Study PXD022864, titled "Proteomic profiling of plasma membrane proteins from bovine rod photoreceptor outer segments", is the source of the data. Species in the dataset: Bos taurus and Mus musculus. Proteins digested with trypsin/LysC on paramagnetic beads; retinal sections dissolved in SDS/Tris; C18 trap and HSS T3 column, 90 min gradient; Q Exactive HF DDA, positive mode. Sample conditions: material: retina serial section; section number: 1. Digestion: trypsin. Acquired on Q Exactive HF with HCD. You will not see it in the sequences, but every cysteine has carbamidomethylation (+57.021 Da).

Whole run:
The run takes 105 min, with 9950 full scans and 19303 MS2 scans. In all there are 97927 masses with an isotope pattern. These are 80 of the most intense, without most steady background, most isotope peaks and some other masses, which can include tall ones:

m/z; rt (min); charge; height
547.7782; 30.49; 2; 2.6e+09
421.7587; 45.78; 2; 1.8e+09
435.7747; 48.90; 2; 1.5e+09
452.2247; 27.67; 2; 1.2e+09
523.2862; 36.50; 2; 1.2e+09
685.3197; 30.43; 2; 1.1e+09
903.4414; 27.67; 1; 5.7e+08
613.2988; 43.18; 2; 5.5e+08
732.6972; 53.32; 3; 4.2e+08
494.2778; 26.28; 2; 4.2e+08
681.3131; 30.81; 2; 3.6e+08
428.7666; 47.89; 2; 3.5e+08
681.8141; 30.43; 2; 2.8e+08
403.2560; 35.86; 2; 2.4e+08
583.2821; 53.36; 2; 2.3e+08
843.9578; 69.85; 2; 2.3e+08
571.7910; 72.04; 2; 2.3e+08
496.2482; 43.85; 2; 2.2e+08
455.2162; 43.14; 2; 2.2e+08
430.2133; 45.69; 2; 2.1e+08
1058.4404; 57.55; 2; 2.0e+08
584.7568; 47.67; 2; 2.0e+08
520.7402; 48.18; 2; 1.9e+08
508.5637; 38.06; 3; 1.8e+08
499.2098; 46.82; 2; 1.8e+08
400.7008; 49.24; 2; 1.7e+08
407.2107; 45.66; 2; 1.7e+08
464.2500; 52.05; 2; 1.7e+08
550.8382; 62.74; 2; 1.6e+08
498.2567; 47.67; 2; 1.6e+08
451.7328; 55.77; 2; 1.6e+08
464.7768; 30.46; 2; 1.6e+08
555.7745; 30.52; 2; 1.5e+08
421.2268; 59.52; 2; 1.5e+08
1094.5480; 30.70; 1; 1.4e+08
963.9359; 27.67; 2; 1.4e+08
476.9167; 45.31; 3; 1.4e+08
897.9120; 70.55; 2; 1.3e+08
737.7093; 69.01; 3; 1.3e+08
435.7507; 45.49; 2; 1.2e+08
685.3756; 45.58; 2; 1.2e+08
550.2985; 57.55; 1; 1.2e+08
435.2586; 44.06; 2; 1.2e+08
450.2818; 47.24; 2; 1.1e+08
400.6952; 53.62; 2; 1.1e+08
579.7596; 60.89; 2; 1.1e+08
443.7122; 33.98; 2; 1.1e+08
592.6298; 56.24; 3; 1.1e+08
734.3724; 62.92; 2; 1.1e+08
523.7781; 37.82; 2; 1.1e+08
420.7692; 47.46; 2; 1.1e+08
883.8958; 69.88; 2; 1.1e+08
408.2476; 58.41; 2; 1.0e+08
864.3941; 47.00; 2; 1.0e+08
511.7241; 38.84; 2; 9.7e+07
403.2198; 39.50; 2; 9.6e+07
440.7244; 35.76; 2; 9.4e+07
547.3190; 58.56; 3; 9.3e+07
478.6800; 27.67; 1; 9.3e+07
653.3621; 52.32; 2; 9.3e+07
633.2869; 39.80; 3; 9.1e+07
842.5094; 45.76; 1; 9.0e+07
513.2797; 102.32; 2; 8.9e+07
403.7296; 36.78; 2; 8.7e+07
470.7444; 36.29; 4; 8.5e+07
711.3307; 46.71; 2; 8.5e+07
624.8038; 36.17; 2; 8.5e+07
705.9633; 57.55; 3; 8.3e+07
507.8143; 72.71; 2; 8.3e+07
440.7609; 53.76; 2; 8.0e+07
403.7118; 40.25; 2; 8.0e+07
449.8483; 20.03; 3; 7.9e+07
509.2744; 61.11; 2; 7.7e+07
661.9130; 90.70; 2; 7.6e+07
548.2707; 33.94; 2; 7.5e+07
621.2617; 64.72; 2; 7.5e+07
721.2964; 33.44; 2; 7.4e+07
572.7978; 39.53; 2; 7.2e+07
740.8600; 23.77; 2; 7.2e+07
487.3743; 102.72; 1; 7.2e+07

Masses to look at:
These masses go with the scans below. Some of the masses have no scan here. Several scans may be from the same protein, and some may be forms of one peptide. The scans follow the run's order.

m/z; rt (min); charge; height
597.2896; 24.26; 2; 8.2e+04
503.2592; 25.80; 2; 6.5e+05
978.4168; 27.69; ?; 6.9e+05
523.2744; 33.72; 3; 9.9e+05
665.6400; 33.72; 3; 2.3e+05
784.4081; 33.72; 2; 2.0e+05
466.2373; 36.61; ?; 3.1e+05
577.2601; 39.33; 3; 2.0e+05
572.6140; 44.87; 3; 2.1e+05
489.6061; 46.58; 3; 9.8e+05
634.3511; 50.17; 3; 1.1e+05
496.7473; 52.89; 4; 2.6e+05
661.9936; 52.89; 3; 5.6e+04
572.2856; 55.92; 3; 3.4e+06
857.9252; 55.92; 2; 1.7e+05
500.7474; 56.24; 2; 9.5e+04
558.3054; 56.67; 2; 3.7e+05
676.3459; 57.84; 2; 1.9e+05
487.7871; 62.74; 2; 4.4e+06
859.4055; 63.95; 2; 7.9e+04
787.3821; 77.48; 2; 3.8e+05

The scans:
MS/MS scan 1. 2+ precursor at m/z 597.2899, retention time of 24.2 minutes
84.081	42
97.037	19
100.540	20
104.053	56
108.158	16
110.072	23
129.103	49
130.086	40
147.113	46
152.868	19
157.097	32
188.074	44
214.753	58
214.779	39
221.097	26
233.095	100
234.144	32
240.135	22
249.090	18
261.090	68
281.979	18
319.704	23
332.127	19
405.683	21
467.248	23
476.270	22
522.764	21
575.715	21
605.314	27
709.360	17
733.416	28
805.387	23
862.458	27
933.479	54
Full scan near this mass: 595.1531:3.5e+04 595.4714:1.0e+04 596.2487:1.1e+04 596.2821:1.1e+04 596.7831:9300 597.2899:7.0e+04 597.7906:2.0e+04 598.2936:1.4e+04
Sequences that fit:
* MEAEKEELSK	99%
From: Rootletin (Crocc, Q8CJ40)
Ions assigned:
  84.081 Imm-K-NH3
  104.053 Imm-M
  129.103 y1-H2O
  130.086 y1-NH3
  147.113 y1
  233.095 a2
  234.144 y2
  261.090 b2
  332.127 b3
  467.248 y8++
  476.270 y4
  522.764 y9-H2O++
  605.314 y5
  733.416 y6
  862.458 y7
  933.479 y8

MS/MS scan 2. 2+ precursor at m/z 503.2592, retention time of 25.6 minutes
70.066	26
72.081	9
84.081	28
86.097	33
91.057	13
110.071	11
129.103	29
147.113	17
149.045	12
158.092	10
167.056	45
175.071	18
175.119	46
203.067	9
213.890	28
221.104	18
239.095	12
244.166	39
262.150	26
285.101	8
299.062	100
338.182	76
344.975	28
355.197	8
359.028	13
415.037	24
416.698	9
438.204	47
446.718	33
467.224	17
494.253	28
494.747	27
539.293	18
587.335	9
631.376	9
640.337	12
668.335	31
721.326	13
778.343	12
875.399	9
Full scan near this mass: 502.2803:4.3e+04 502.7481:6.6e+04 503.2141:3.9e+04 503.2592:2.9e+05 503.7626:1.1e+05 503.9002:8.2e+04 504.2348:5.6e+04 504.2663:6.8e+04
Sequences that fit:
* LPGRDEYR	95%
From: Interphotoreceptor matrix proteoglycan 2 (Impg2, Q80XH2)
Ions assigned:
  70.066 Imm-P
  86.097 Imm-L/I
  158.092 y1-NH3
  175.119 y1
  338.182 y2
  438.204 y7-NH3++
  446.718 y7++
  467.224 y3
  494.253 precursor-H2O++
  494.747 precursor-NH3++
  539.293 b5
  640.337 a6
  668.335 b6
  721.326 y5-NH3
  778.343 y6-NH3
  875.399 y7-NH3

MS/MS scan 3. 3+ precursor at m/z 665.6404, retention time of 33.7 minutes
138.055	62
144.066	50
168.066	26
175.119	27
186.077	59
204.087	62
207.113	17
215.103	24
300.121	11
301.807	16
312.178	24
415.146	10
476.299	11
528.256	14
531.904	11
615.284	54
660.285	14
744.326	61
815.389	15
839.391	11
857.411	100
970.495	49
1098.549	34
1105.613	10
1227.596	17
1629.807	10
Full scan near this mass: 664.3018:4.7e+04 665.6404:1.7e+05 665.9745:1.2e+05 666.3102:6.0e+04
Sequences that fit:
* VDSTEQIIESSEHR, carrying O-linked sugar of composition HexNAc1Hex1 (+365.132 Da) at an undetermined site	90%
From: Interphotoreceptor matrix proteoglycan 2 (Impg2, Q80XH2)
Ions assigned:
  138.055 oxonium HexNAc fragment
  144.066 oxonium HexNAc fragment
  168.066 oxonium HexNAc-2H2O
  175.119 y1
  186.077 oxonium HexNAc-H2O
  204.087 oxonium HexNAc
  215.103 b2
  312.178 y2
  528.256 y4
  615.284 y5
  660.285 b6
  744.326 y6
  815.389 Y0++
  839.391 y7-H2O
  857.411 y7
  970.495 y8
  1098.549 y9
  1227.596 y10

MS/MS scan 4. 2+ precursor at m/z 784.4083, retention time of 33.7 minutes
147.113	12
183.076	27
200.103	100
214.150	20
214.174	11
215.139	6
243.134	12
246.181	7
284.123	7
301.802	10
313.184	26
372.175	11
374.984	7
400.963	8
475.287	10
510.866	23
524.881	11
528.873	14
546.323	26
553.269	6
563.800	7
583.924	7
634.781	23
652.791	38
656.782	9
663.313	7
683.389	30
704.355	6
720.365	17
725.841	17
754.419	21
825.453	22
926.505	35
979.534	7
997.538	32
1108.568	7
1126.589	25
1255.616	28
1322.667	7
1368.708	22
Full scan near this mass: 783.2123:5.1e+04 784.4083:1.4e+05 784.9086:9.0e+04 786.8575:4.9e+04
Sequences that fit:
* AQLEEATAAHAQTVK	99%
From: Rootletin (Crocc, Q8CJ40)
Ions assigned:
  147.113 y1
  183.076 b2-NH3
  200.103 b2
  215.139 int(LE-CO)
  243.134 int(LE)
  246.181 y2
  313.184 b3
  372.175 int(LEE)
  475.287 y4
  546.323 y5
  553.269 b5-H2O
  563.800 y11++
  683.389 y6
  754.419 y7
  825.453 y8
  926.505 y9
  979.534 y10-H2O
  997.538 y10
  1108.568 y11-H2O
  1126.589 y11
  1255.616 y12
  1368.708 y13

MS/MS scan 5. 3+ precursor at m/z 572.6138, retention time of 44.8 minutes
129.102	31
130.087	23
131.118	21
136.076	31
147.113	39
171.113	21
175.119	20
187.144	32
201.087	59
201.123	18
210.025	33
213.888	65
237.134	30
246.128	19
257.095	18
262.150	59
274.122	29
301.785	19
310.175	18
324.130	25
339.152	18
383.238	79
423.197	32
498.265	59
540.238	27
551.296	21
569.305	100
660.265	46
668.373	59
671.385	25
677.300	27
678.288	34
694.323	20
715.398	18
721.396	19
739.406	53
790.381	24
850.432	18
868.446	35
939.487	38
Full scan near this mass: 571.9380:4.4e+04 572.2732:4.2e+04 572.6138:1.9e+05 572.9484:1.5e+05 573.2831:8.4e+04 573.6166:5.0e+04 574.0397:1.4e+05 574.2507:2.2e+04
Sequences that fit:
* ICSSETVAEAVAN(deam)HVK	99%
From: Interphotoreceptor matrix proteoglycan 2 (Impg2, Q80XH2)
Ions assigned:
  129.102 y1-H2O
  130.087 y1-NH3
  147.113 y1
  171.113 int(VA)
  201.087 int(AE)
  201.123 int(TV)
  237.134 int(HV)
  246.128 a2
  274.122 b2
  324.130 int(AN(deam)H)
  383.238 y3
  423.197 int(VAN(deam)H)
  498.265 y4
  569.305 y5
  660.265 b6-H2O
  668.373 y6
  678.288 b6
  739.406 y7
  850.432 y8-H2O
  868.446 y8
  939.487 y9

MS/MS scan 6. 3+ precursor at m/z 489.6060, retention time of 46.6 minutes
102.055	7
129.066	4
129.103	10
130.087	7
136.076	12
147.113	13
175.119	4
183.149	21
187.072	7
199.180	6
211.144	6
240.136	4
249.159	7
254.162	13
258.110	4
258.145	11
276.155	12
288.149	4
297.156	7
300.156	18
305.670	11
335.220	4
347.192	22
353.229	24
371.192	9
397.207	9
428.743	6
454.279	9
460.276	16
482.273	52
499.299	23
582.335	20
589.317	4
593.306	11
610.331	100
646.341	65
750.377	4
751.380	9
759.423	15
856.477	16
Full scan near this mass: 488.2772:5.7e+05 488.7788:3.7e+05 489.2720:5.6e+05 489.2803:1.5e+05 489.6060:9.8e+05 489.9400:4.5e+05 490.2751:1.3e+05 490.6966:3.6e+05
Sequences that fit:
* RPVEQPLGEIAEK selected as M+1	99%
From: Gap junction alpha-8 protein (Gja8, P28236)
Ions assigned:
  102.055 Imm-E
  129.103 y1-H2O
  130.087 y1-NH3
  147.113 y1
  183.149 int(PL-CO)
  187.072 int(GE)
  211.144 int(PL)
  254.162 b2
  258.110 int(EQ)
  258.145 y2-H2O
  276.155 y2
  297.156 b5-NH3++
  300.156 int(LGE)
  305.670 b5++
  335.220 b3-H2O
  347.192 y3
  353.229 b3
  371.192 int(GEIA)
  397.207 int(PLGE)
  428.743 y8++
  454.279 a4
  460.276 y4
  482.273 b4
  582.335 a5
  589.317 y5
  593.306 b5-NH3
  610.331 b5
  646.341 y6
  759.423 y7
  856.477 y8

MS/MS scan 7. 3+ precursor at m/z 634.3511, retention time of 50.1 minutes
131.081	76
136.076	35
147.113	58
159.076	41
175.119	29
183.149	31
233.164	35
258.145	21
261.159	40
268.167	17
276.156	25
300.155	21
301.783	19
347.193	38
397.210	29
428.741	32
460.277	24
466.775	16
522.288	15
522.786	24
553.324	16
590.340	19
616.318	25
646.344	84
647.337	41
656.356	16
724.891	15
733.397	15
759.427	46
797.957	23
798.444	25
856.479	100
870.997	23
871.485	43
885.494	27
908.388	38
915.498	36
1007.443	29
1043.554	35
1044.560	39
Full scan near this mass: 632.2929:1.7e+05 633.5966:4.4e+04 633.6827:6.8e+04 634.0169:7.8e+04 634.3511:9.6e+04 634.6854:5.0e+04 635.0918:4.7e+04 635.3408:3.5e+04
Sequences that fit:
* SAFKRPVEQPLGEIAEK selected as M+2	99%
From: Gap junction alpha-8 protein (Gja8, P28236)
Ions assigned:
  131.081 a2
  147.113 y1
  159.076 b2
  258.145 y2-H2O
  268.167 int(PLG)
  276.156 y2
  300.155 int(LGE)
  347.193 y3
  397.210 int(PLGE)
  428.741 y8++
  460.277 y4
  522.288 b9++
  522.786 b9++ isotope
  590.340 b5
  646.344 y6
  724.891 y13-NH3++
  733.397 y13++
  759.427 y7
  856.479 y8
  870.997 y15++
  915.498 b8
  1043.554 b9
  1044.560 b9 isotope

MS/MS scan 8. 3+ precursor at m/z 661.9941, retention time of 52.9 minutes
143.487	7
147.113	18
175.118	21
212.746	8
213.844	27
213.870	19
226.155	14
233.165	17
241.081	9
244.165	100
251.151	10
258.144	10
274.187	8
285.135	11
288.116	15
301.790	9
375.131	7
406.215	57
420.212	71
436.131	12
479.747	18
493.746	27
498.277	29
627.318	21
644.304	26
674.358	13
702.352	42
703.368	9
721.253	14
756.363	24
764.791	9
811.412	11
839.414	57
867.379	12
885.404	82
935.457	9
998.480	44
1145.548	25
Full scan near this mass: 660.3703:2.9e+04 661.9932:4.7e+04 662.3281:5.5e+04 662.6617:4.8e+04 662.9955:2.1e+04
Sequences that fit:
* YGDRPIHFIEEESHVR	99%
From: Interphotoreceptor matrix proteoglycan 2 (Impg2, Q80XH2)
Ions assigned:
  175.118 y1
  251.151 int(IH)
  274.187 y2
  285.135 int(HF)
  420.212 b7++
  493.746 b8++
  498.277 y4
  627.318 y5
  674.358 a6
  702.352 b6
  756.363 y6
  839.414 b7
  885.404 y7
  998.480 y8
  1145.548 y9

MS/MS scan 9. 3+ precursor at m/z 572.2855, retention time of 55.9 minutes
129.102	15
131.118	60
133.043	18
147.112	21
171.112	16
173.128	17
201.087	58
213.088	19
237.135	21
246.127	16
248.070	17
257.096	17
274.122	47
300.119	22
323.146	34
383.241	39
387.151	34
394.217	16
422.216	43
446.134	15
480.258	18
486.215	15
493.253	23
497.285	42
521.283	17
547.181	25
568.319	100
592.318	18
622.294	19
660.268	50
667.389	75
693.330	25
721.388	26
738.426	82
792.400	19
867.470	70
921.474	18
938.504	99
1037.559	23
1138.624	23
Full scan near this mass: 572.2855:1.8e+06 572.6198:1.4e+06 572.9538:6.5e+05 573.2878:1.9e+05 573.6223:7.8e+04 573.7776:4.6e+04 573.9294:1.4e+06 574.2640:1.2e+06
Against scan 5, the neutral mass is about 0.98 Da lighter. Recurring here: scan 5's b2, y1 and y3. Shifted by that mass: that scan's y4 to 497.285, y5 to 568.319, y6 to 667.389, y7 to 738.426, y8 to 867.470.
Sequences that fit:
* ICSSETVAEAVANHVK	99%
From: Interphotoreceptor matrix proteoglycan 2 (Impg2, Q80XH2)
Ions assigned:
  129.102 y1-H2O
  133.043 Imm-C(cam)
  147.112 y1
  171.112 int(VA)
  201.087 int(AE)
  237.135 int(HV)
  246.127 a2
  248.070 int(CS)
  274.122 b2
  323.146 int(ANH)
  383.241 y3
  422.216 int(VANH)
  480.258 y4-NH3
  497.285 y4
  568.319 y5
  660.268 b6-H2O
  667.389 y6
  738.426 y7
  867.470 y8
  921.474 y9-NH3
  938.504 y9
  1138.624 y11

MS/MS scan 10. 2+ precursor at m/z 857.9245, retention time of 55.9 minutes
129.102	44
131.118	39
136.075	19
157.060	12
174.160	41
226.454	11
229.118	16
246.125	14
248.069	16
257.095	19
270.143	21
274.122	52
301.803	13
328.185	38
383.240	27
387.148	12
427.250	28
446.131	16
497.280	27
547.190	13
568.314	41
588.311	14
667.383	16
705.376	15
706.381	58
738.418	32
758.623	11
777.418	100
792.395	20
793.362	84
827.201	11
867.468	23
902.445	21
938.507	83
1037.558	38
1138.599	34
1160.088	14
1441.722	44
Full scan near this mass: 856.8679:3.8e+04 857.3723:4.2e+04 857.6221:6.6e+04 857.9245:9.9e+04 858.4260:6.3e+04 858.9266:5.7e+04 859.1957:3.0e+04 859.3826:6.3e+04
The same neutral mass as scan 9, in a different charge state and at about the same time. The peaks in common include scan 9's y3, y4, y5, y6, y7, y8, y9 and y11.
Sequences that fit:
* ICSSETVAEAVANHVK	99%
From: Interphotoreceptor matrix proteoglycan 2 (Impg2, Q80XH2)
Ions assigned:
  129.102 y1-H2O
  246.125 a2
  274.122 b2
  383.240 y3
  497.280 y4
  568.314 y5
  667.383 y6
  738.418 y7
  867.468 y8
  938.507 y9
  1037.558 y10
  1138.599 y11
  1441.722 y14

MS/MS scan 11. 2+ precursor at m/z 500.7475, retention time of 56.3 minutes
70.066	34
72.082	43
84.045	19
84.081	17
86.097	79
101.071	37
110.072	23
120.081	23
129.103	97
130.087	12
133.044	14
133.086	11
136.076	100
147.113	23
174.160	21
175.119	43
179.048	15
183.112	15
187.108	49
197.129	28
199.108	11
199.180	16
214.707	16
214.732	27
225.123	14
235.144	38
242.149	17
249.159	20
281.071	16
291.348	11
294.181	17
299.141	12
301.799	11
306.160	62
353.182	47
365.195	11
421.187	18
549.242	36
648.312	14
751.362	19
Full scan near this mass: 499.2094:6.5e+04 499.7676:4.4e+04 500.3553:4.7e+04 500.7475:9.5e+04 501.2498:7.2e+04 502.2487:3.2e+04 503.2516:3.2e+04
Sequences that fit:
* (pyro)-QLQVQDMR	99%
From: Rootletin (Crocc, Q8CJ40)
Ions assigned:
  72.082 Imm-V
  84.045 a1
  86.097 Imm-L/I
  101.071 Imm-Q
  175.119 y1
  197.129 a2
  225.123 b2
  306.160 y2
  353.182 b3
  421.187 y3
  549.242 y4
  648.312 y5

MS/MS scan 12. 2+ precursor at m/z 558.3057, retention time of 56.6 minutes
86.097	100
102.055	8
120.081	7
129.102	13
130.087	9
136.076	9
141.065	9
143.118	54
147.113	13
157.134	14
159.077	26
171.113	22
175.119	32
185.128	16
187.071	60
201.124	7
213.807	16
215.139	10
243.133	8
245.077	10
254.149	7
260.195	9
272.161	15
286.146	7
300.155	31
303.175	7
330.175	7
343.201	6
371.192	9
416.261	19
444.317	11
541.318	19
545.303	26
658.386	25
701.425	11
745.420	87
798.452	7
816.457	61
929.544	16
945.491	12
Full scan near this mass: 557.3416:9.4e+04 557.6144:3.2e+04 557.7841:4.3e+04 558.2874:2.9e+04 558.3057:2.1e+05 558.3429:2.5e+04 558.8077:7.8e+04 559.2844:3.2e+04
Sequences that fit:
* GELASLELQR	99%
From: Rootletin (Crocc, Q8CJ40)
Ions assigned:
  86.097 Imm-L/I
  102.055 Imm-E
  157.134 int(LA-CO)
  159.077 a2
  175.119 y1
  185.128 int(LA)
  187.071 b2
  201.124 int(SL)
  215.139 int(EL-CO)
  243.133 int(EL)
  272.161 a3
  300.155 b3
  303.175 y2
  371.192 b4
  416.261 y3
  545.303 y4
  658.386 y5
  745.420 y6
  798.452 y7-H2O
  816.457 y7
  929.544 y8

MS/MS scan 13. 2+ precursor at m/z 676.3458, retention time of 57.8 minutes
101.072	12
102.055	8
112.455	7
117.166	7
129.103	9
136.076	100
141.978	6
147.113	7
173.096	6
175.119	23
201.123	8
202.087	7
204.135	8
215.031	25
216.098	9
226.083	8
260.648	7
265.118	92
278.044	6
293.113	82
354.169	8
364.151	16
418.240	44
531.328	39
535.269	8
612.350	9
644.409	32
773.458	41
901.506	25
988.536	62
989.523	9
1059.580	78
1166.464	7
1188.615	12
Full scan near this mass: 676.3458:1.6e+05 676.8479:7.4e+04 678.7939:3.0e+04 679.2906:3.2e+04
Sequences that fit:
* YEASQELLGSVR	99%
From: Rootletin (Crocc, Q8CJ40)
Ions assigned:
  101.072 Imm-Q
  102.055 Imm-E
  136.076 Imm-Y
  175.119 y1
  216.098 int(SQ)
  265.118 a2
  293.113 b2
  364.151 b3
  418.240 y4
  531.328 y5
  644.409 y6
  773.458 y7
  901.506 y8
  988.536 y9
  1059.580 y10
  1188.615 y11

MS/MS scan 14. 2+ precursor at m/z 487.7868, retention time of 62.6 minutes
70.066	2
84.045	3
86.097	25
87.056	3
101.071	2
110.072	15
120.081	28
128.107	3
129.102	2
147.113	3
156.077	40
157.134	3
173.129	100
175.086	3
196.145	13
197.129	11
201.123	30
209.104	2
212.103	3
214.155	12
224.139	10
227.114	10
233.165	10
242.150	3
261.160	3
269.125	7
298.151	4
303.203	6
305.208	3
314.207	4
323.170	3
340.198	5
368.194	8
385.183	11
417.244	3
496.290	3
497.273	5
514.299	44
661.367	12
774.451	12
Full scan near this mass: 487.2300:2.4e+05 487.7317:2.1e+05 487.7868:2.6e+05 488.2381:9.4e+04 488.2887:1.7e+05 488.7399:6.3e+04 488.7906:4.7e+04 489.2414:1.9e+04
Sequences that fit:
* SILFPNGVK	99%
From: Interphotoreceptor matrix proteoglycan 2 (Impg2, Q80XH2)
Ions assigned:
  70.066 Imm-P
  86.097 Imm-L/I
  87.056 Imm-N
  120.081 Imm-F
  129.102 y1-H2O
  147.113 y1
  173.129 a2
  201.123 b2
  212.103 int(PN)
  233.165 int(LF-CO)
  261.160 int(LF)
  269.125 int(PNG)
  303.203 y3
  314.207 b3
  368.194 int(PNGV)
  417.244 y4
  497.273 y5-NH3
  514.299 y5
  661.367 y6
  774.451 y7

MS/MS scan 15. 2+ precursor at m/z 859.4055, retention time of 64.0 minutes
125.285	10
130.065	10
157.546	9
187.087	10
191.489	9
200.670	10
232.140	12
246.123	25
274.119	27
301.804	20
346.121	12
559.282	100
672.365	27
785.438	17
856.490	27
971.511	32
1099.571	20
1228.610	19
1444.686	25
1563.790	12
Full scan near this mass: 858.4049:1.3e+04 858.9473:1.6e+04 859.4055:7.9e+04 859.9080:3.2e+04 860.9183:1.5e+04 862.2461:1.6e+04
Sequences that fit:
* SWSEEQDALLPTEGR	99%
From: Interphotoreceptor matrix proteoglycan 2 (Impg2, Q80XH2)
Ions assigned:
  232.140 y2
  246.123 a2
  274.119 b2
  346.121 int(SEE)
  559.282 y5
  672.365 y6
  785.438 y7
  856.490 y8
  971.511 y9
  1099.571 y10
  1228.610 y11
  1444.686 y13

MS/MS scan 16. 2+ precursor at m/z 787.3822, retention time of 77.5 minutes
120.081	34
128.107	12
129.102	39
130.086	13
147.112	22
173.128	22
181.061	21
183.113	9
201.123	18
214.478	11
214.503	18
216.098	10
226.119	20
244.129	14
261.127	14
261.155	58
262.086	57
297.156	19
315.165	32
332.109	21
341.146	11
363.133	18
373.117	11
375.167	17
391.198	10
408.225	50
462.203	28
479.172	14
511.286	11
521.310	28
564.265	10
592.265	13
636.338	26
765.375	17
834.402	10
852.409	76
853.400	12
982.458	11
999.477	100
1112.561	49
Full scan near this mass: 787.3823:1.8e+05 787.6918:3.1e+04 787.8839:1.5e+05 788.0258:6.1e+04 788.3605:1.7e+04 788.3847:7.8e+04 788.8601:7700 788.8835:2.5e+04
Sequences that fit:
* VTNM(ox)LFSEDLFNK	99%
From: Interphotoreceptor matrix proteoglycan 2 (Impg2, Q80XH2)
Ions assigned:
  120.081 Imm-F
  129.102 y1-H2O
  130.086 y1-NH3
  147.112 y1
  173.128 a2
  183.113 b2-H2O
  201.123 b2
  216.098 int(TN)
  244.129 y2-NH3
  261.127 int(M(ox)L)
  261.155 y2
  262.086 int(NM(ox))
  297.156 b3-H2O
  315.165 b3
  332.109 int(SED)
  363.133 int(TNM(ox))
  375.167 int(NM(ox)L)
  391.198 y3-NH3
  408.225 y3
  462.203 b4
  511.286 b5-CH4SO
  521.310 y4
  636.338 y5
  765.375 y6
  834.402 y7-H2O
  852.409 y7
  982.458 y8-NH3
  999.477 y8
  1112.561 y9

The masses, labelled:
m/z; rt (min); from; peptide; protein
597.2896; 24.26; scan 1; MEAEKEELSK; Crocc
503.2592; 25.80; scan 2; LPGRDEYR; Impg2
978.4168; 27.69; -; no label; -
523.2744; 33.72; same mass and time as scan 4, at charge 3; AQLEEATAAHAQTVK; Crocc
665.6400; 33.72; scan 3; VDSTEQIIESSEHR and O-linked sugar of composition HexNAc1Hex1 (+365.132 Da), position not fixed by the fragments; Impg2
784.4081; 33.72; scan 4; AQLEEATAAHAQTVK; Crocc
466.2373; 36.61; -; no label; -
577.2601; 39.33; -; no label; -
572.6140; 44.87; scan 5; ICSSETVAEAVAN(deam)HVK; Impg2
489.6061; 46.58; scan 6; RPVEQPLGEIAEK selected as M+1; Gja8
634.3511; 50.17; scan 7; SAFKRPVEQPLGEIAEK selected as M+2; Gja8
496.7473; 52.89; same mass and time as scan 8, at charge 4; YGDRPIHFIEEESHVR; Impg2
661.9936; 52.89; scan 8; YGDRPIHFIEEESHVR; Impg2
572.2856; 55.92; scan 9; ICSSETVAEAVANHVK; Impg2
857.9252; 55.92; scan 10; ICSSETVAEAVANHVK; Impg2
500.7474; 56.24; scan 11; (pyro)-QLQVQDMR; Crocc
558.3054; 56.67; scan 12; GELASLELQR; Crocc
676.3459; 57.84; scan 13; YEASQELLGSVR; Crocc
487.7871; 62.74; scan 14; SILFPNGVK; Impg2
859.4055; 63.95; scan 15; SWSEEQDALLPTEGR; Impg2
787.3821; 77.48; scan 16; VTNM(ox)LFSEDLFNK; Impg2

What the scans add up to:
- Scans 1, 4, 11, 12 and 13: 5 peptides of Rootletin (Crocc, Q8CJ40). These scans cover residues 533-540, 543-554, 1032-1041, 1123-1137 and 1789-1798 of its 2009 residues.
- Scans 2, 3, 5, 8, 9, 10, 14, 15 and 16: 7 peptides of Interphotoreceptor matrix proteoglycan 2 (Impg2, Q80XH2). These scans cover residues 75-99, 121-128, 638-652, 661-690 and 910-922 of its 1243 residues.
- Scans 6 and 7: 2 peptides of Gap junction alpha-8 protein (Gja8, P28236). These scans cover residues 241-257 of its 440 residues.